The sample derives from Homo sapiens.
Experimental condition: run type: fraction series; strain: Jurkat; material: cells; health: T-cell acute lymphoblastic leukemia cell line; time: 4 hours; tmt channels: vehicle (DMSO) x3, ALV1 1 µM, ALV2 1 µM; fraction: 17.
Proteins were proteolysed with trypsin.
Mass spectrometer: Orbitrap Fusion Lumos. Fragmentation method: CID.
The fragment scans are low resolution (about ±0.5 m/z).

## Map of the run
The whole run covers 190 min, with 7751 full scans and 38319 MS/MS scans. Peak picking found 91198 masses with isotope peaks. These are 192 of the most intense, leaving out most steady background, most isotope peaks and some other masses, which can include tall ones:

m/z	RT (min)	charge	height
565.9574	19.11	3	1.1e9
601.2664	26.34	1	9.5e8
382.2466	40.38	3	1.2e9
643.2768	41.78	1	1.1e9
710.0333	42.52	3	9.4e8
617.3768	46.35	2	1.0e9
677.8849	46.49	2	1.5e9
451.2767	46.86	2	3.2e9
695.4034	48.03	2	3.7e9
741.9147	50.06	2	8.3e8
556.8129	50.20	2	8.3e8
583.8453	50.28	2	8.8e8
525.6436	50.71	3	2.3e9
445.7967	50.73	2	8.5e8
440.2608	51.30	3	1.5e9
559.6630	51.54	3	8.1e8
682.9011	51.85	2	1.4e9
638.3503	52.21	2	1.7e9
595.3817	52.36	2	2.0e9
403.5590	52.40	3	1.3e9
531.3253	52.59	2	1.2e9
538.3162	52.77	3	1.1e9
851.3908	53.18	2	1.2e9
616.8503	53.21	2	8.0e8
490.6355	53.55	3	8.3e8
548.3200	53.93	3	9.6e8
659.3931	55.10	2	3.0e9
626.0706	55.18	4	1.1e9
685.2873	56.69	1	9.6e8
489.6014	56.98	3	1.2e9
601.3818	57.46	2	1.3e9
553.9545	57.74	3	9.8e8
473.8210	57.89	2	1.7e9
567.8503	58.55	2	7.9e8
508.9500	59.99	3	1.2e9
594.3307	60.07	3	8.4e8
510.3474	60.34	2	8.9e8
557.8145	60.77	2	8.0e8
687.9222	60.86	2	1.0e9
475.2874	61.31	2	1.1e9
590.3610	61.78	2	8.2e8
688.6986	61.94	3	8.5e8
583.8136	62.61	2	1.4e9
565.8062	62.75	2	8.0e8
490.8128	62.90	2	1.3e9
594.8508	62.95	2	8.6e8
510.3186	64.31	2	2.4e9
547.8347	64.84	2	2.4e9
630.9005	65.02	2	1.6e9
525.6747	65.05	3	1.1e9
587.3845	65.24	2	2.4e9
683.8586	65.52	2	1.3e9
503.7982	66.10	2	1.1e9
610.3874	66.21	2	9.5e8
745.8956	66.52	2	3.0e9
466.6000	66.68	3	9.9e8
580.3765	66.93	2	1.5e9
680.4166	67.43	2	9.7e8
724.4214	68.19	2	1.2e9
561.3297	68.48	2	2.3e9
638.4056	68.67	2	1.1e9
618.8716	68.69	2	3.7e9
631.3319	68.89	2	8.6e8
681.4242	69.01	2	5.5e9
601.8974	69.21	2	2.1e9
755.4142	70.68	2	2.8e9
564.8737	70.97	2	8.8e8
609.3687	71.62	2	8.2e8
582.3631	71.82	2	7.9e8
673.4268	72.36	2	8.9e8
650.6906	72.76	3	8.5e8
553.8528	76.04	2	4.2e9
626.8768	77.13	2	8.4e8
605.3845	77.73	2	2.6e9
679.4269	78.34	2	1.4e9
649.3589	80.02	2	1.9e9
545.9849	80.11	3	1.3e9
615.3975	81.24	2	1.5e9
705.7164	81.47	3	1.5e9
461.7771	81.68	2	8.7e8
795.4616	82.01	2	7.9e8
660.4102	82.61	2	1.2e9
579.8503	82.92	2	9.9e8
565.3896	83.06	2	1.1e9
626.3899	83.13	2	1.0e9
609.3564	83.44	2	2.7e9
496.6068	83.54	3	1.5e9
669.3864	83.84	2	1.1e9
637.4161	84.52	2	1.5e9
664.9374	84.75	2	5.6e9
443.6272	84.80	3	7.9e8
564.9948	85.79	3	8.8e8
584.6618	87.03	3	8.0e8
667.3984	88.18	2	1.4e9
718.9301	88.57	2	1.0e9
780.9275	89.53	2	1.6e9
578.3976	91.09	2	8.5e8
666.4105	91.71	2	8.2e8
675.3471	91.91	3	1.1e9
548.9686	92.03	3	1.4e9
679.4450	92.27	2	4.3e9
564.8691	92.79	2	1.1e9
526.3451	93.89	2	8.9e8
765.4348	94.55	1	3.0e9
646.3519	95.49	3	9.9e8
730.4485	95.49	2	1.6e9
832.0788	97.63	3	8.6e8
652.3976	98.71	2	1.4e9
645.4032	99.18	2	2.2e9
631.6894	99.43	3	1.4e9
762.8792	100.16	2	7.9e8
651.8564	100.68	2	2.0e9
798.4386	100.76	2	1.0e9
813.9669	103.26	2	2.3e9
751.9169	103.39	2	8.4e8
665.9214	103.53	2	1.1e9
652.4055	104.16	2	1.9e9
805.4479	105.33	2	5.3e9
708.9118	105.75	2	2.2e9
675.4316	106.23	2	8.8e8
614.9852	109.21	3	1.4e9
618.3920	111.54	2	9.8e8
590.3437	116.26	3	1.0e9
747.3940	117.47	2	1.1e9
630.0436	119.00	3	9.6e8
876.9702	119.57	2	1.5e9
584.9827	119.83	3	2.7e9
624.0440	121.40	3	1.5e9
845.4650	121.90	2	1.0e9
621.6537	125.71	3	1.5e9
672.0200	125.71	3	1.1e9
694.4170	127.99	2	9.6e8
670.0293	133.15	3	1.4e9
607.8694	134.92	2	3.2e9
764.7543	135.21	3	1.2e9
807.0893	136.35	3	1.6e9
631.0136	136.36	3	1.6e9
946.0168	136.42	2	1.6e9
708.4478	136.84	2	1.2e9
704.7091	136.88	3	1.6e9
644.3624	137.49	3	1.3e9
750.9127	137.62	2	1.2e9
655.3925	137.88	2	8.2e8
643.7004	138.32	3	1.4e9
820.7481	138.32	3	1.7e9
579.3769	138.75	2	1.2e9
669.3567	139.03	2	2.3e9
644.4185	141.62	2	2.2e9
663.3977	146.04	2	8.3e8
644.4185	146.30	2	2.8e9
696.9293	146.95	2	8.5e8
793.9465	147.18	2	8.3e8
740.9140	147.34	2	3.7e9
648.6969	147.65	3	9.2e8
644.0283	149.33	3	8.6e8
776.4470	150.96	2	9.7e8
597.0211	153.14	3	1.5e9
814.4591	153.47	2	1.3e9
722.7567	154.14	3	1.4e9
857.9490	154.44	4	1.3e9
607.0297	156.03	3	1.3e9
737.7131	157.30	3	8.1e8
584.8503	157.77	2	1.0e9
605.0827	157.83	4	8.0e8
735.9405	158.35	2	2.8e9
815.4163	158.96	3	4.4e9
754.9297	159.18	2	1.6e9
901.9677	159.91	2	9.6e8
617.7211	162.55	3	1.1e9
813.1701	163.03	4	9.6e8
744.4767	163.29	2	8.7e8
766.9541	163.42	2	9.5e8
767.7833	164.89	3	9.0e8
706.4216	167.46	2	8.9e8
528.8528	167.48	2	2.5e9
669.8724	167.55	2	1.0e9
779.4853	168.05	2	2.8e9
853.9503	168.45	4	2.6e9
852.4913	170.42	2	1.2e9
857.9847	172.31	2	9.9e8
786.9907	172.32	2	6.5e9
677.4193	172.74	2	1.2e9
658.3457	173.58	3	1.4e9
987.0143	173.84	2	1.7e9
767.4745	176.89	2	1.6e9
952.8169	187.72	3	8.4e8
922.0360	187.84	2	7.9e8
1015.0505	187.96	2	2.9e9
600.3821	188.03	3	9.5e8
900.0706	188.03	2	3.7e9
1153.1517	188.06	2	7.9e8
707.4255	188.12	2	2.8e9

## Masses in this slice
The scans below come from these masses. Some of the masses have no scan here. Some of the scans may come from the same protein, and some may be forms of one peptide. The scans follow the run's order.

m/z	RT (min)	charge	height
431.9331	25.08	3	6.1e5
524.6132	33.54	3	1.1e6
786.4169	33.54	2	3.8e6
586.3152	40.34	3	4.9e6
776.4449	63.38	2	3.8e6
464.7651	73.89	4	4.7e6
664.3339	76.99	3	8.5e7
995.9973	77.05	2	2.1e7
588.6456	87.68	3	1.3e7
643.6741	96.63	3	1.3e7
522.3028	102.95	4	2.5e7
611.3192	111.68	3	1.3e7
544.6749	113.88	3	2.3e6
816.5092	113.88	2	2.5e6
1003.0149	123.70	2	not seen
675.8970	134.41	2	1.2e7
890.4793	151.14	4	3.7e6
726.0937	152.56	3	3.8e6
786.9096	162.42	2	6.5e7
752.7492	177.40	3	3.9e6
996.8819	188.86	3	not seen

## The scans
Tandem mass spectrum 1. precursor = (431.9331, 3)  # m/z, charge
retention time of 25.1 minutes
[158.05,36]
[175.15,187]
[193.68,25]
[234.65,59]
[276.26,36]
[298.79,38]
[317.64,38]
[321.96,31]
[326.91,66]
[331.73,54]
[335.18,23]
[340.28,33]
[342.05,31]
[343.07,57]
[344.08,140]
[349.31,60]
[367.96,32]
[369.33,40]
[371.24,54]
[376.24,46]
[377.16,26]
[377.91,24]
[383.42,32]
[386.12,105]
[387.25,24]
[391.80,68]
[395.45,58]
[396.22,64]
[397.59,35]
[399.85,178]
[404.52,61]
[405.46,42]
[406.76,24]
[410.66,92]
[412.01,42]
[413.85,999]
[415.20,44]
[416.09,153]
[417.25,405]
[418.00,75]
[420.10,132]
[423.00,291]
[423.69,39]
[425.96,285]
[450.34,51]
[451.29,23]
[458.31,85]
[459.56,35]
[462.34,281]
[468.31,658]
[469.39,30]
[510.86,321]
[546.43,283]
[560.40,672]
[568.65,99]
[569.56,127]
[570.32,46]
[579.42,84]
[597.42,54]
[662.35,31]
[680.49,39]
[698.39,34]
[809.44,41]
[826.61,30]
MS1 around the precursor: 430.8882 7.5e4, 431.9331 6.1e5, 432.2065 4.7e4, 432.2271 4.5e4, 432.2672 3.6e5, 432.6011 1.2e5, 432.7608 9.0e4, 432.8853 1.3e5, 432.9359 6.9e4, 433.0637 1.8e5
Matched peaks: 175.15 y1 | 234.65 y4²⁺ | 371.24 y3 | 386.12 b1 | 387.25 b1 M+1 | 413.85 b5²⁺ | 425.96 p-H2O³⁺ | 462.34 b6²⁺ | 468.31 y4 | 469.39 y4 M+1 | 510.86 b7²⁺ | 560.40 b8²⁺ | 579.42 b3-NH3 or y5-H2O | 597.42 y5 | 698.39 y6 | 826.61 b5
Candidates:
- (tmt)-RPLTEPPVR 0.99
Source protein: UBX domain-containing protein 7 (UBXN7, O94888)

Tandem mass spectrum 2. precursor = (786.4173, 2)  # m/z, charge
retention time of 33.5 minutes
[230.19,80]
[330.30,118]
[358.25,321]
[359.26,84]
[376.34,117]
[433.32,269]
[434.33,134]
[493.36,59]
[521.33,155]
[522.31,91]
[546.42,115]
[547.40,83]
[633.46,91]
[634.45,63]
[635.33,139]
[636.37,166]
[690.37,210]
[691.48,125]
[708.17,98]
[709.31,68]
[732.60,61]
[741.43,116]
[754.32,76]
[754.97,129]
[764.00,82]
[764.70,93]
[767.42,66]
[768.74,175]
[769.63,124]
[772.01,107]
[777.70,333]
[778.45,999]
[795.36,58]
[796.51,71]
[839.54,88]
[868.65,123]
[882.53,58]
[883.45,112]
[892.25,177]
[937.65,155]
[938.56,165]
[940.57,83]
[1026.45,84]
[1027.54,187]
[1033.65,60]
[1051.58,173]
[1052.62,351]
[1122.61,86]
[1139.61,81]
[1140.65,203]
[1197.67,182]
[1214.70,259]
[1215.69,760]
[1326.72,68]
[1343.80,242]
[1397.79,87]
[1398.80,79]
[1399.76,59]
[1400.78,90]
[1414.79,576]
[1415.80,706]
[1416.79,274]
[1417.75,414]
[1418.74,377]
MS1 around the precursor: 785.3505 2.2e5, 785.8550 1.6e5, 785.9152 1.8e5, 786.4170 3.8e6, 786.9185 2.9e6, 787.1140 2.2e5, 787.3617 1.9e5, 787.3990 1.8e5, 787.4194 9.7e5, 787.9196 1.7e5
Matched peaks: 330.30 a1 | 358.25 b1 | 376.34 y1 | 433.32 y2 | 493.36 a2 | 521.33 b2 | 546.42 y3 | 633.46 y4 | 635.33 b3 | 690.37 y5 | 767.42 a4 | 777.70 p-H2O²⁺ | 795.36 b4 | 882.53 b5 | 937.65 y7 | 1026.45 b7 | 1033.65 y8-H2O | 1051.58 y8 | 1122.61 b8-NH3 | 1139.61 b8 | 1214.70 y9
Candidates:
- (tmt)-QYNC(cam)SGSLGK(tmt) 0.99
Source protein: BEN domain-containing protein 3 (BEND3, Q5T5X7)

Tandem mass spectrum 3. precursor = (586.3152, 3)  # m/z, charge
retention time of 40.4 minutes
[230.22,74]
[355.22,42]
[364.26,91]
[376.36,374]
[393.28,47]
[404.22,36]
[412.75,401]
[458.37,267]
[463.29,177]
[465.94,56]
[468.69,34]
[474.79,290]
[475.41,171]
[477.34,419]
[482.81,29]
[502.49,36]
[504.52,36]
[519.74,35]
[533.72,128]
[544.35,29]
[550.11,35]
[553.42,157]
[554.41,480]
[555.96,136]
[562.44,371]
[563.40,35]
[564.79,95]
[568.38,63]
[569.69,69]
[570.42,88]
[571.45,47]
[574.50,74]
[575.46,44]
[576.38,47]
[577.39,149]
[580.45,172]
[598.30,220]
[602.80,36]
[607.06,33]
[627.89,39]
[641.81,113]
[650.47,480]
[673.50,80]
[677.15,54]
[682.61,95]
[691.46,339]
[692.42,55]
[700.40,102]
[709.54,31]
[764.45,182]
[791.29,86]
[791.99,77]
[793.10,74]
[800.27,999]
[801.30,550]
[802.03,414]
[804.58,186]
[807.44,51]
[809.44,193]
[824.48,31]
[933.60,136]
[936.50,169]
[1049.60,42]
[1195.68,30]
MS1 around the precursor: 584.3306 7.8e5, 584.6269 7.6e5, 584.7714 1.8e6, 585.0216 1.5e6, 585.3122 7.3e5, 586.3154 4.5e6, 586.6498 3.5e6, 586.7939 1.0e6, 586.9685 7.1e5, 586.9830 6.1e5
Matched peaks: 355.22 b3²⁺ | 376.36 y1 | 393.28 b1 | 412.75 b4²⁺ | 458.37 y2-NH3 or y6-H2O²⁺ | 475.41 y2 | 477.34 b5²⁺ | 533.72 b6²⁺ | 544.35 y3-H2O | 553.42 b2 | 562.44 y3 | 563.40 y3 M+1 | 580.45 p-H2O³⁺ | 598.30 b7²⁺ | 641.81 b8²⁺ | 673.50 y4-H2O | 691.46 y4 | 709.54 b3 | 804.58 y5 | 807.44 b4-NH3 | 824.48 b4 | 933.60 y6 | 936.50 b5-NH3 | 1049.60 b6-NH3 | 1195.68 b7
Candidates:
- (tmt)-YC(cam)RDEIESVK(tmt) 0.99
Source protein: Integrin beta-3 (ITGB3, P05106)

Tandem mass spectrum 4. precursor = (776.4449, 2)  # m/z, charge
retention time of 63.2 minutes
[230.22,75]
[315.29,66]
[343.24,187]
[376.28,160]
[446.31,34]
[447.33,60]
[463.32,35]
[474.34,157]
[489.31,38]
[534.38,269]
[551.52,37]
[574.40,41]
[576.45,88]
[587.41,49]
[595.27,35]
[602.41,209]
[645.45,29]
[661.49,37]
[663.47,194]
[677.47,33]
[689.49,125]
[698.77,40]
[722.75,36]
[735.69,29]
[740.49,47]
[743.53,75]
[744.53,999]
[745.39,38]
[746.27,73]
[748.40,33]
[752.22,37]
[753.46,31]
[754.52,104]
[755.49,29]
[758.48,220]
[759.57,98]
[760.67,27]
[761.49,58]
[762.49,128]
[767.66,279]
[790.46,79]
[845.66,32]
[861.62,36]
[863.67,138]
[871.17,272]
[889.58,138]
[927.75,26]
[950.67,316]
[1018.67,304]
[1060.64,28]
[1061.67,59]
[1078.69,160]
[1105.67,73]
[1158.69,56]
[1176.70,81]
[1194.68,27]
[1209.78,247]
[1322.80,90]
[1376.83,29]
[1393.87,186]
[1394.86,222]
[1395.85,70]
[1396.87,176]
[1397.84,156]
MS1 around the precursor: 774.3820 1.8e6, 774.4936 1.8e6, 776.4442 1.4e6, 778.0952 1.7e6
Matched peaks: 315.29 a1 | 343.24 b1 | 376.28 y1 | 446.31 a2 | 447.33 y2 | 474.34 b2 | 534.38 y3 | 574.40 a3 | 602.41 b3 | 645.45 y4-H2O | 661.49 a4 | 663.47 y4 | 689.49 b4 | 744.53 y5-H2O | 745.39 y5-H2O M+1 | 762.49 y5 | 767.66 p-H2O²⁺ | 790.46 b5 | 845.66 y6-H2O | 861.62 a6 | 863.67 y6 | 889.58 b6 | 950.67 y7 | 1018.67 b7 | 1060.64 y8-H2O | 1061.67 y8-NH3 | 1078.69 y8 | 1105.67 b8 | 1158.69 b9-H2O | 1176.70 b9 | 1209.78 y9
Candidates:
- (tmt)-LMQSTVESAK(tmt) 0.99
Source protein: C-1-tetrahydrofolate synthase, cytoplasmic (MTHFD1, P11586)

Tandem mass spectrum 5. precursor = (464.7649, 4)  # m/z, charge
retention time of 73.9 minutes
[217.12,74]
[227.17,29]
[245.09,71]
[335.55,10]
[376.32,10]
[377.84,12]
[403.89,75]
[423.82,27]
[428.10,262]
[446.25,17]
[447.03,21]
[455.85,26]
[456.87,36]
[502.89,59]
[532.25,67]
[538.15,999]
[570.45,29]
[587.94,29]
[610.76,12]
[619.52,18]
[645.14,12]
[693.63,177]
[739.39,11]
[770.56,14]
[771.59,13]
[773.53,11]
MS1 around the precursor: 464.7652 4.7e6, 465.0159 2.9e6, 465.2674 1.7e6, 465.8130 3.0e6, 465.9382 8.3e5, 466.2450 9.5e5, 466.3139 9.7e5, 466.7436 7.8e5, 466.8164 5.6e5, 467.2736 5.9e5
Matched peaks: 217.12 a2 | 227.17 b2-H2O | 245.09 b2 | 502.89 y7²⁺ | 538.15 y13³⁺ | 570.45 y14³⁺ | 587.94 y9²⁺ | 693.63 y11²⁺
Candidates:
- FPPEPNGILHIGHAK(tmt) 0.99
Source protein: Glutamine--tRNA ligase (QARS1, P47897)

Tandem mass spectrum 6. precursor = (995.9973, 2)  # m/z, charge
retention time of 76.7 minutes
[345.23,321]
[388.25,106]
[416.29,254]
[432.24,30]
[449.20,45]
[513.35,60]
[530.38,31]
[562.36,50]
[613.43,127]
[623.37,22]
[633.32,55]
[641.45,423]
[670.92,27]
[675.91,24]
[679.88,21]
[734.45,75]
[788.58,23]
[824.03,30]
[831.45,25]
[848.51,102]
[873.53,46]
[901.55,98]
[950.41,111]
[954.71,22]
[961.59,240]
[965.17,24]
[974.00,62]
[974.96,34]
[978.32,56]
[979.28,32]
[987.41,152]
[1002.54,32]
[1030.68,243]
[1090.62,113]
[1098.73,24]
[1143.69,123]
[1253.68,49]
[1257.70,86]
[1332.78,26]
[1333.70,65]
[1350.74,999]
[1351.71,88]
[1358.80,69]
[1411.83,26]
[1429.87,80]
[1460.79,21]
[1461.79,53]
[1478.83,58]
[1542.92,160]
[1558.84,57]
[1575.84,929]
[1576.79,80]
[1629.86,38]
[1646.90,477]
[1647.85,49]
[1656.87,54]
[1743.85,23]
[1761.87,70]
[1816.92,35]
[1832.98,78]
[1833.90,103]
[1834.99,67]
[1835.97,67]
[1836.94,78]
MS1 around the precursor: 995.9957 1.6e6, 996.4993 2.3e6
Matched peaks: 345.23 b1 | 388.25 a2 | 416.29 b2 | 432.24 y3-NH3 | 449.20 y3 | 513.35 b3 | 562.36 y4 | 613.43 a4 | 623.37 b4-H2O | 633.32 y5 | 641.45 b4 | 675.91 y11²⁺ | 734.45 y6 | 788.58 y13²⁺ | 824.03 y14²⁺ | 831.45 y7-NH3 | 848.51 y7 | 873.53 a6 | 901.55 b6 | 961.59 y8 | 987.41 p-H2O²⁺ | 1002.54 a7 | 1030.68 b7 | 1090.62 y9 | 1143.69 b8 | 1253.68 y10 | 1257.70 b9 | 1332.78 y11-H2O | 1333.70 y11-NH3 | 1350.74 y11 | 1351.71 y11 M+1 | 1358.80 b10 | 1411.83 b11-H2O | 1429.87 b11 | 1460.79 y12-H2O | 1461.79 y12-NH3 | 1478.83 y12 | 1542.92 b12 | 1558.84 y13-NH3 | 1575.84 y13 | 1576.79 y13 M+1 | 1629.86 y14-NH3 | 1646.90 y14 | 1647.85 y14 M+1 | 1656.87 b13 | 1816.92 b14
Candidates:
- (tmt)-DAPQPYELNTAINC(cam)R 0.99
Source protein: 7SK snRNA methylphosphate capping enzyme (MEPCE, Q7L2J0)

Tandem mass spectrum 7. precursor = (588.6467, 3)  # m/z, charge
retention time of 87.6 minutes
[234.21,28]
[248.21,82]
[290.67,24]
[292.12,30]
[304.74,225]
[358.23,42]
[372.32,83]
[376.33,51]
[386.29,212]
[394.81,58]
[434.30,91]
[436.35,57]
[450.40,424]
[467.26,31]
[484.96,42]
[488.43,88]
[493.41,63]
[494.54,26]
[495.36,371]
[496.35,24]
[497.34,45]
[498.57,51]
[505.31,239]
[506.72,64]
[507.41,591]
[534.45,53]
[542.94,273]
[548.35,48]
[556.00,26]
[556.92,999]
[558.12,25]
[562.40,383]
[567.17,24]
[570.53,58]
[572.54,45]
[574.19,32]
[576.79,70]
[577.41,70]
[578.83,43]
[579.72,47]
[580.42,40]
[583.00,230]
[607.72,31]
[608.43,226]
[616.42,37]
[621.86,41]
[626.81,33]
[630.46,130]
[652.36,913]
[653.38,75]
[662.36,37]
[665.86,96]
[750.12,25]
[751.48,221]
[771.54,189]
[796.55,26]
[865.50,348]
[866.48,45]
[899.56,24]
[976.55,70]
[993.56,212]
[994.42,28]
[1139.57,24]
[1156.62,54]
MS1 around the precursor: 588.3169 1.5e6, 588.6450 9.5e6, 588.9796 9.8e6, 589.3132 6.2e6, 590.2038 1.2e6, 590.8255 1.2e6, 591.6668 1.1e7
Matched peaks: 248.21 b3²⁺ | 304.74 b4²⁺ | 358.23 b2 | 376.33 y6²⁺ | 386.29 b5²⁺ | 434.30 y3 | 450.40 b6²⁺ | 467.26 a3 | 488.43 y8-H2O²⁺ or y4-NH3 | 495.36 b3 | 496.35 b3 M+1 | 497.34 y8²⁺ | 505.31 y4 | 507.41 b7²⁺ | 556.92 b8²⁺ | 578.83 y9²⁺ | 580.42 a4 | 583.00 p-H2O³⁺ | 608.43 b4 | 630.46 b9²⁺ | 652.36 y5 | 653.38 y5 M+1 | 665.86 b10²⁺ | 751.48 y6 | 771.54 b5 | 865.50 y7 | 866.48 y7 M+1 | 899.56 b6 | 976.55 y8-NH3 | 993.56 y8 | 994.42 y8 M+1 | 1139.57 y9-NH3 | 1156.62 y9
Candidates:
- (tmt)-GAHLYQNVFAC(cam)VR 0.99
Source protein: C-1-tetrahydrofolate synthase, cytoplasmic (MTHFD1, P11586)

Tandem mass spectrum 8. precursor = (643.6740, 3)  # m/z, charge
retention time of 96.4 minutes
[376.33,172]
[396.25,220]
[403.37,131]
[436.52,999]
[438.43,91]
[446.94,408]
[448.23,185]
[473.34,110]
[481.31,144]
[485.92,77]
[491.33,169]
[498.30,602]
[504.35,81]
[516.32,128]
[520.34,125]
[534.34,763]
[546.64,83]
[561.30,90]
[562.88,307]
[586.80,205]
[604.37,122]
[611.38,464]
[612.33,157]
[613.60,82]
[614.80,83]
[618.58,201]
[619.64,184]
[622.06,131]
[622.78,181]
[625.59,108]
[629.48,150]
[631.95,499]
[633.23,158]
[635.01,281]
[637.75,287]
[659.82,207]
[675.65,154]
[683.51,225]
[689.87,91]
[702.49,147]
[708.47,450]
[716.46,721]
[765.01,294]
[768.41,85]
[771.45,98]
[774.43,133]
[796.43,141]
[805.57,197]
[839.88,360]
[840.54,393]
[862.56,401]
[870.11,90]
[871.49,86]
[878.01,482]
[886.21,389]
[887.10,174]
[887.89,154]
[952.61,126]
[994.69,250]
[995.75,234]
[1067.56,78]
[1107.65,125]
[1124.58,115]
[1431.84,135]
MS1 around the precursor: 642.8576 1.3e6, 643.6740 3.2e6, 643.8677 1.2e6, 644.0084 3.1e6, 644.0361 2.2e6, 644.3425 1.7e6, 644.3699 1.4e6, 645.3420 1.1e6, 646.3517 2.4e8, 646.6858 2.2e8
Matched peaks: 396.25 b4²⁺ | 403.37 y7²⁺ | 481.31 y4-NH3 | 498.30 y4 | 516.32 b2-NH3 | 534.34 b6²⁺ | 562.88 b7²⁺ | 611.38 y5 | 612.33 y5 M+1 | 637.75 p-H2O³⁺ | 659.82 b9²⁺ | 708.47 y6 | 716.46 b10²⁺ | 765.01 b11²⁺ | 774.43 b4-NH3 | 805.57 y7 | 862.56 y8 | 878.01 b13²⁺ | 1067.56 b6 | 1124.58 b7 | 1431.84 b10
Candidates:
- (tmt)-FREEFEGPPLPPER 0.99
Source protein: BEN domain-containing protein 3 (BEND3, Q5T5X7)

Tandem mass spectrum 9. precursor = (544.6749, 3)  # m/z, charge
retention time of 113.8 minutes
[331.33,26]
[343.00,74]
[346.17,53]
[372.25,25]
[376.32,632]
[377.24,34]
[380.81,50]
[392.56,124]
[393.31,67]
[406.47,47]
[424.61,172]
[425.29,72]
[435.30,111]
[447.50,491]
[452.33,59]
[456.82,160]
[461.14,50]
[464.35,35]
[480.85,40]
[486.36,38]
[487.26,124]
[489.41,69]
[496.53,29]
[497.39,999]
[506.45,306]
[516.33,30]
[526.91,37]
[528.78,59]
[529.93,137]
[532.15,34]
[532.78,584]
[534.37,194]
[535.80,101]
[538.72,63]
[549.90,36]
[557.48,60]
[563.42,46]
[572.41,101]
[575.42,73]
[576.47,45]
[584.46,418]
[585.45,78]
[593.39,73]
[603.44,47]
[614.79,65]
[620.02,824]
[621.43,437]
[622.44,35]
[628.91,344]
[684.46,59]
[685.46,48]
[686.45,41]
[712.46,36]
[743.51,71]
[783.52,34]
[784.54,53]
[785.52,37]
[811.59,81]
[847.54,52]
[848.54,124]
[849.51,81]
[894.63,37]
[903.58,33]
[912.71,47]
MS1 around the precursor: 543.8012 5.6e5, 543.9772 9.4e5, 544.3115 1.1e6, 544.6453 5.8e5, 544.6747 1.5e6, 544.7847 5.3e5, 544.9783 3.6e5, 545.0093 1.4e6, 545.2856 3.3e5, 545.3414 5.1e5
Matched peaks: 376.32 y1 | 377.24 y1 M+1 | 447.50 y2 | 456.82 b6²⁺ | 497.39 b7-H2O²⁺ | 506.45 b7²⁺ | 534.37 y3 | 572.41 y9-H2O²⁺ | 584.46 b3 | 585.45 b3 M+1 | 603.44 y4-H2O | 620.02 b10-H2O²⁺ | 621.43 y4 | 622.44 y4 M+1 | 628.91 b10²⁺ | 712.46 b4 | 811.59 b5 | 894.63 b6-H2O | 912.71 b6
Candidates:
- (tmt)-LQLQVTVSSAK(tmt) 0.99
Source protein: NEDD4-like E3 ubiquitin-protein ligase WWP1 (WWP1, Q9H0M0)

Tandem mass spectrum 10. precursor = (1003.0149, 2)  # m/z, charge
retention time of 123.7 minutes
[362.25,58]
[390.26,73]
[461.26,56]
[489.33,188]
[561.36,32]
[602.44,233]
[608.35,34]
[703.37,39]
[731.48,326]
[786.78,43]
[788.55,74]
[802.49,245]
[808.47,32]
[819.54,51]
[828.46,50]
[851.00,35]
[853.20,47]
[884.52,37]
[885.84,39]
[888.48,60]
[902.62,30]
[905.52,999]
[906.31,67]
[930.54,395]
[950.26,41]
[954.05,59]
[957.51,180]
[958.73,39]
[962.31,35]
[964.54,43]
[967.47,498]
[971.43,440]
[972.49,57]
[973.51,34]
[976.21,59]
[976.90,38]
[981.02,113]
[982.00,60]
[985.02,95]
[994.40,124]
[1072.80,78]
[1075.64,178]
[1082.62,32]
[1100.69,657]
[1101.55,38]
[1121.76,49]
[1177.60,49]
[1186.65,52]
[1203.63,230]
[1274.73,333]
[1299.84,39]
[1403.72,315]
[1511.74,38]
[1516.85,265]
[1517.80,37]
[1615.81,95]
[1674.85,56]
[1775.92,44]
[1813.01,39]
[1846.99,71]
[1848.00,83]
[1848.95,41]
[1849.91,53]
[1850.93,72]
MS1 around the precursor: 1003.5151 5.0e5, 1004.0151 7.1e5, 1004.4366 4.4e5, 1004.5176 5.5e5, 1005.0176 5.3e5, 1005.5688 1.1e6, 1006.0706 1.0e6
Matched peaks: 362.25 a1 | 390.26 b1 | 461.26 a2 | 489.33 b2 | 561.36 y4 | 602.44 b3 | 731.48 b4 | 802.49 b5 | 808.47 y6 | 888.48 y7-NH3 | 902.62 a6 | 905.52 y7 | 930.54 b6 | 994.40 p-H2O²⁺ | 1075.64 y9 | 1082.62 b8-H2O | 1100.69 b8 | 1101.55 b8 M+1 | 1186.65 y10-NH3 | 1203.63 y10 | 1274.73 y11 | 1403.72 y12 | 1516.85 y13 | 1517.80 y13 M+1 | 1615.81 y14 | 1813.01 b14-H2O
Candidates:
- (tmt)-C(cam)VIEAQAVPC(cam)SVTWR 0.99
Source protein: Structure-specific endonuclease subunit EME1 (EME1, Q96AY2)

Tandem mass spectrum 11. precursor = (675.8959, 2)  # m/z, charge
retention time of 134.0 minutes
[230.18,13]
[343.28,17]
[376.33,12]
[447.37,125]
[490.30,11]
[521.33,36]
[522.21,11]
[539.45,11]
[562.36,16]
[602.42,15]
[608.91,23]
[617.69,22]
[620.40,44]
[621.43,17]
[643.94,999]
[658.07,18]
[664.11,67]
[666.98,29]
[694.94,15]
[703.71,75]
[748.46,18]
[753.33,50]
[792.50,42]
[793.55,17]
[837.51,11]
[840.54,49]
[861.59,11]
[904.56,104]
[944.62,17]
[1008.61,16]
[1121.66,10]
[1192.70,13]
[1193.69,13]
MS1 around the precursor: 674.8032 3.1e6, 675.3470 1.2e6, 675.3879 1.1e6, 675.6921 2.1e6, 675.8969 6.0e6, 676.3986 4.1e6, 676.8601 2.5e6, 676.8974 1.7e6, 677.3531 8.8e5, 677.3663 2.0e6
Matched peaks: 376.33 y1 | 447.37 y2 | 562.36 y3 | 666.98 p-H2O²⁺ | 904.56 b5
Candidates:
- (tmt)-LM(ox)LWDAK(tmt) 0.90
Source protein: E3 ubiquitin-protein ligase UBR1 (UBR1, Q8IWV7)

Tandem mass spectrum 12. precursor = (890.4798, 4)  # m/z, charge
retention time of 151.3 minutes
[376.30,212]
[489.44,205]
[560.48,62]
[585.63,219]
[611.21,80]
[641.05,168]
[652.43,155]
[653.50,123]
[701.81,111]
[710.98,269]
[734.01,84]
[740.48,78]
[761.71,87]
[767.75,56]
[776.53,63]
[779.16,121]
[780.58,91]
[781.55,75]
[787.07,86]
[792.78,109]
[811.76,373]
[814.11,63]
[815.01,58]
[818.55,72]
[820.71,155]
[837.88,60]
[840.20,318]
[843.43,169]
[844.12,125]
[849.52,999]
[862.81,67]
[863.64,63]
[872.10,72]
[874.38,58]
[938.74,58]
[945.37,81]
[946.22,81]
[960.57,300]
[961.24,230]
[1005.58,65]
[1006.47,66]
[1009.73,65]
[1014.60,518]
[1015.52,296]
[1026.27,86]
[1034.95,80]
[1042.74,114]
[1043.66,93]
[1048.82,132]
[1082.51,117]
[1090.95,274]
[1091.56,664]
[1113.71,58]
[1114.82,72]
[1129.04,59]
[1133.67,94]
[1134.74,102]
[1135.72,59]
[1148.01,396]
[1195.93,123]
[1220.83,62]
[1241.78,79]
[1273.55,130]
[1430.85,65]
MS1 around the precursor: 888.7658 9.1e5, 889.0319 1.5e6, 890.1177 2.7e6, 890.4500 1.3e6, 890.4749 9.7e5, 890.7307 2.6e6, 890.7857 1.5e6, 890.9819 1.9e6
Matched peaks: 560.48 b6²⁺ | 701.81 b9²⁺ | 710.98 b16³⁺ | 787.07 b11²⁺ | 792.78 b19³⁺ | 811.76 b20³⁺ | 818.55 y8 | 820.71 y17²⁺ | 843.43 b12²⁺ or b21-H2O³⁺ | 849.52 b21³⁺ | 960.57 b14²⁺ | 1014.60 y10 | 1015.52 y10 M+1 | 1048.82 b27³⁺ | 1091.56 b29³⁺ | 1134.74 y23-H2O²⁺ | 1220.83 y25²⁺ | 1241.78 y13 | 1273.55 b8 or b21²⁺
Candidates:
- (tmt)-LDSC(cam)GK(tmt)PGELGLPHPLSTGGLPVASEDGALR 0.99
Source protein: Solute carrier family 41 member 3 (SLC41A3, Q96GZ6)

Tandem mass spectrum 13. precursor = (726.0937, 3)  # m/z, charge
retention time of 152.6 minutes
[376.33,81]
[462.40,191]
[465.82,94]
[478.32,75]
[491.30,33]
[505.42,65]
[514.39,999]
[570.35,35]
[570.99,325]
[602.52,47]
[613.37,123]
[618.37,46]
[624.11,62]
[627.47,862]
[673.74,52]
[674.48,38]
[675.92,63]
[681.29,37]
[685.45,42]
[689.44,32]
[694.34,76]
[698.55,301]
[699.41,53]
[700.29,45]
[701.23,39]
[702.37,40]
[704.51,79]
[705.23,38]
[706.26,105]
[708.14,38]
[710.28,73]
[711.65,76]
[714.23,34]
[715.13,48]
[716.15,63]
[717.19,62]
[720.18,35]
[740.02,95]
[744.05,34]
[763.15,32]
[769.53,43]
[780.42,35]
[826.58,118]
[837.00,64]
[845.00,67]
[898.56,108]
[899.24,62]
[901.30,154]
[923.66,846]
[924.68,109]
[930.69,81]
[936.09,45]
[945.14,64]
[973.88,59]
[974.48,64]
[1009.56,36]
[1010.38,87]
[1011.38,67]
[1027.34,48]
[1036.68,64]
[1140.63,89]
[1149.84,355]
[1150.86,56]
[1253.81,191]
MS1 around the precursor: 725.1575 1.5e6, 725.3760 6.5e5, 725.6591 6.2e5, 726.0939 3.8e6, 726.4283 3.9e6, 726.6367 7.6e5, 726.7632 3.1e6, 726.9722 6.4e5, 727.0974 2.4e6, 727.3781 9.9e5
Matched peaks: 462.40 y9²⁺ | 514.39 b8²⁺ | 570.35 b3 | 570.99 b9²⁺ | 627.47 b10²⁺ | 675.92 b11²⁺ | 698.55 y6 | 699.41 y6 M+1 | 704.51 b12²⁺ | 705.23 y14²⁺ | 740.02 b13²⁺ | 769.53 y7 | 826.58 y8 | 923.66 y9 | 924.68 y9 M+1 | 930.69 y18²⁺ | 945.14 b17²⁺ | 1009.56 b8-H2O | 1036.68 y10 | 1140.63 b9 | 1149.84 y11 | 1150.86 y11 M+1 | 1253.81 b10
Candidates:
- (tmt)-SPRPTGSDLLPGAPILSLR 0.99
Source protein: Serine/threonine-protein kinase 11-interacting protein (STK11IP, Q8N1F8)

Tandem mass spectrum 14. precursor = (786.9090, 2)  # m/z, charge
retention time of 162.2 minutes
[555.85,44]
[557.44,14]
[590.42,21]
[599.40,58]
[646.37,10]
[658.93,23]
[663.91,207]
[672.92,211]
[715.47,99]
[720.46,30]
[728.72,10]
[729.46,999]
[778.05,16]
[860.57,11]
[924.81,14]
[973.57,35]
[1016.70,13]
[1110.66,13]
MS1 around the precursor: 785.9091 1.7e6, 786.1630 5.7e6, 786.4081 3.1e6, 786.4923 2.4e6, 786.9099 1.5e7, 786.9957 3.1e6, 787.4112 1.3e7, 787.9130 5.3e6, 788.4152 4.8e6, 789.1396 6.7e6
Matched peaks: 555.85 b8²⁺ | 590.42 b9-H2O²⁺ | 646.37 b4 | 663.91 b10-H2O²⁺ | 672.92 b10²⁺ | 720.46 b11-H2O²⁺ | 729.46 b11²⁺ | 860.57 b6 | 973.57 b7 | 1110.66 b8
Candidates:
- (tmt)-EGDDLTLHSFLP 0.99
Source protein: P-selectin glycoprotein ligand 1 (SELPLG, Q14242)

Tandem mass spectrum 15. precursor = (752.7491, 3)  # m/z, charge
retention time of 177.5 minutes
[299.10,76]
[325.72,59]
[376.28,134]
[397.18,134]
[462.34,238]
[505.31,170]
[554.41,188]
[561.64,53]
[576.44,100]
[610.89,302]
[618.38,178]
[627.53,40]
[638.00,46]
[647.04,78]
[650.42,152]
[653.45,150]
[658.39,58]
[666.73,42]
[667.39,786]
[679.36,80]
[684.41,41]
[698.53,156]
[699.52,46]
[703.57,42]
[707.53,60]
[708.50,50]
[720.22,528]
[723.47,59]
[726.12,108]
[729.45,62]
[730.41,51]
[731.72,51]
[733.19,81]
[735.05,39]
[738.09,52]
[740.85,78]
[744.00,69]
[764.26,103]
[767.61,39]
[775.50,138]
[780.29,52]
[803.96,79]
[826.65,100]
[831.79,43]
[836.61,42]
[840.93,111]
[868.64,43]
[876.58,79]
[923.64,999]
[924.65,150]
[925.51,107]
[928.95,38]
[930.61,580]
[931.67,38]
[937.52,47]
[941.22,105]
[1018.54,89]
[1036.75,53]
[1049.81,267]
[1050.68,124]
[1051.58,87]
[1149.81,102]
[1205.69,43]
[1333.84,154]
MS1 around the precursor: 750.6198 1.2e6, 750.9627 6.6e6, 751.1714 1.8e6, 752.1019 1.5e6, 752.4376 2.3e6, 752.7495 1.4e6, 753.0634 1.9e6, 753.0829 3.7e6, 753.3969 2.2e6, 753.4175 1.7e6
Compared with scan 13, the neutral mass is about 79.97 Da heavier. The peaks in common include that scan's y6, y8, y9, y9²⁺, y10, y11 and y18²⁺. Shifted by that mass, divided by the ion's charge: that scan's b3 to 650.42, b8²⁺ to 554.41, b9²⁺ to 610.89, b10²⁺ to 667.39.
Matched peaks: 397.18 b1 | 462.34 y9²⁺ | 505.31 b8-H3PO4²⁺ | 554.41 b8²⁺ | 610.89 b9²⁺ | 618.38 b10-H3PO4²⁺ | 650.42 b3 | 658.39 b10-H2O²⁺ | 667.39 b10²⁺ | 698.53 y6 | 699.52 y6 M+1 | 720.22 p-H3PO4³⁺ | 729.45 b4-H2O | 803.96 y16²⁺ | 826.65 y8 | 923.64 y9 | 924.65 y9 M+1 | 930.61 y18²⁺ | 1036.75 y10 | 1149.81 y11 | 1333.84 b10 or y13-H2O
Candidates:
- (tmt)-S(ph)PRPTGSDLLPGAPILSLR 0.98
Source protein: Serine/threonine-protein kinase 11-interacting protein (STK11IP, Q8N1F8)

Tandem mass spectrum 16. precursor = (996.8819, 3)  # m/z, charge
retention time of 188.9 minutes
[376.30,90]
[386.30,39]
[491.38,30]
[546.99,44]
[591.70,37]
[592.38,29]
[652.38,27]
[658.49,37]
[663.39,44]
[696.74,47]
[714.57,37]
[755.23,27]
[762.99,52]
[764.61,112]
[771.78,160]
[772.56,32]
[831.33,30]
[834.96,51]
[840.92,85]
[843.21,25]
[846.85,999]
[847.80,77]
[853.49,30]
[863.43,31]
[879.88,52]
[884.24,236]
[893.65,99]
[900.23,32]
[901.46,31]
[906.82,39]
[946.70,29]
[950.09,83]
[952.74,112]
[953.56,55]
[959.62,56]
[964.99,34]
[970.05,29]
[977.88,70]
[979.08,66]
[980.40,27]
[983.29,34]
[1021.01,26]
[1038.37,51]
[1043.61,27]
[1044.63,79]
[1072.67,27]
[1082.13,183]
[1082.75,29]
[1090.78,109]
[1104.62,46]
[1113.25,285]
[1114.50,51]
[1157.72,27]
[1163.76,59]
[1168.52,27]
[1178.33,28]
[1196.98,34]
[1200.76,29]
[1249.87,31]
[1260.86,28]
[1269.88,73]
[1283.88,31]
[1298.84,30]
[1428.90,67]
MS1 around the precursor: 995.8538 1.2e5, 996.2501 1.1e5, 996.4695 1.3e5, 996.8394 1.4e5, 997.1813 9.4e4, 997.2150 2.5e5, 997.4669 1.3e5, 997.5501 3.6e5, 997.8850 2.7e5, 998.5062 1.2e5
Matched peaks: 376.30 y1 | 386.30 b2 | 491.38 y2 | 764.61 y5 | 893.65 b15²⁺ | 950.09 b16²⁺ | 952.74 b7 | 953.56 b7 M+1 | 1090.78 y8 | 1113.25 b19²⁺ | 1163.76 b20²⁺ | 1200.76 b9 | 1249.87 b22²⁺ | 1260.86 y10 | 1428.90 b11
Candidates:
- (tmt)-GVPQIEVTFDIDANGILNVTATDK(tmt) 0.99
Source protein: Heat shock 70 kDa protein 1A (HSPA1A, P0DMV8) (or a close relative)

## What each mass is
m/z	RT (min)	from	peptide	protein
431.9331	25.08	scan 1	(tmt)-RPLTEPPVR	UBXN7
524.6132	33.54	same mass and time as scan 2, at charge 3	(tmt)-QYNC(cam)SGSLGK(tmt)	BEND3
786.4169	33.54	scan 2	(tmt)-QYNC(cam)SGSLGK(tmt)	BEND3
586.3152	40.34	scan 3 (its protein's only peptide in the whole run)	(tmt)-YC(cam)RDEIESVK(tmt)	ITGB3 (rests on one peptide)
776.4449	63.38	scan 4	(tmt)-LMQSTVESAK(tmt)	MTHFD1
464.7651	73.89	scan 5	FPPEPNGILHIGHAK(tmt)	QARS1
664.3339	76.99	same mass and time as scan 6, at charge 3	(tmt)-DAPQPYELNTAINC(cam)R	MEPCE
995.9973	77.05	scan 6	(tmt)-DAPQPYELNTAINC(cam)R	MEPCE
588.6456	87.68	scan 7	(tmt)-GAHLYQNVFAC(cam)VR	MTHFD1
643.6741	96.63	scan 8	(tmt)-FREEFEGPPLPPER	BEND3
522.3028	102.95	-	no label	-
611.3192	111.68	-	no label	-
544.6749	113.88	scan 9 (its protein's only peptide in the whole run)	(tmt)-LQLQVTVSSAK(tmt)	WWP1 (rests on one peptide)
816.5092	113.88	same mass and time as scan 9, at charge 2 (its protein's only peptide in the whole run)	(tmt)-LQLQVTVSSAK(tmt)	WWP1 (rests on one peptide)
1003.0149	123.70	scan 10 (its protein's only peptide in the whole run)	(tmt)-C(cam)VIEAQAVPC(cam)SVTWR	EME1 (rests on one peptide)
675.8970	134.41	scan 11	(tmt)-LM(ox)LWDAK(tmt)	UBR1
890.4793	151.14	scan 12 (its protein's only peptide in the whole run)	(tmt)-LDSC(cam)GK(tmt)PGELGLPHPLSTGGLPVASEDGALR	SLC41A3 (rests on one peptide)
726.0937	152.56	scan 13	(tmt)-SPRPTGSDLLPGAPILSLR	STK11IP
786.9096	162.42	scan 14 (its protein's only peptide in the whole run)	(tmt)-EGDDLTLHSFLP	SELPLG (rests on one peptide)
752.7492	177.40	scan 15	(tmt)-S(ph)PRPTGSDLLPGAPILSLR	STK11IP
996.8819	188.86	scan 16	(tmt)-GVPQIEVTFDIDANGILNVTATDK(tmt)	HSPA1A (or a close relative)

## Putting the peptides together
- Scans 2 and 8: 2 peptides of BEN domain-containing protein 3 (BEND3, Q5T5X7). These scans cover residues 594-603 and 680-693 of its 828 residues.
- Scans 4 and 7: 2 peptides of C-1-tetrahydrofolate synthase, cytoplasmic (MTHFD1, P11586). These scans cover residues 283-292 and 398-410 of its 935 residues.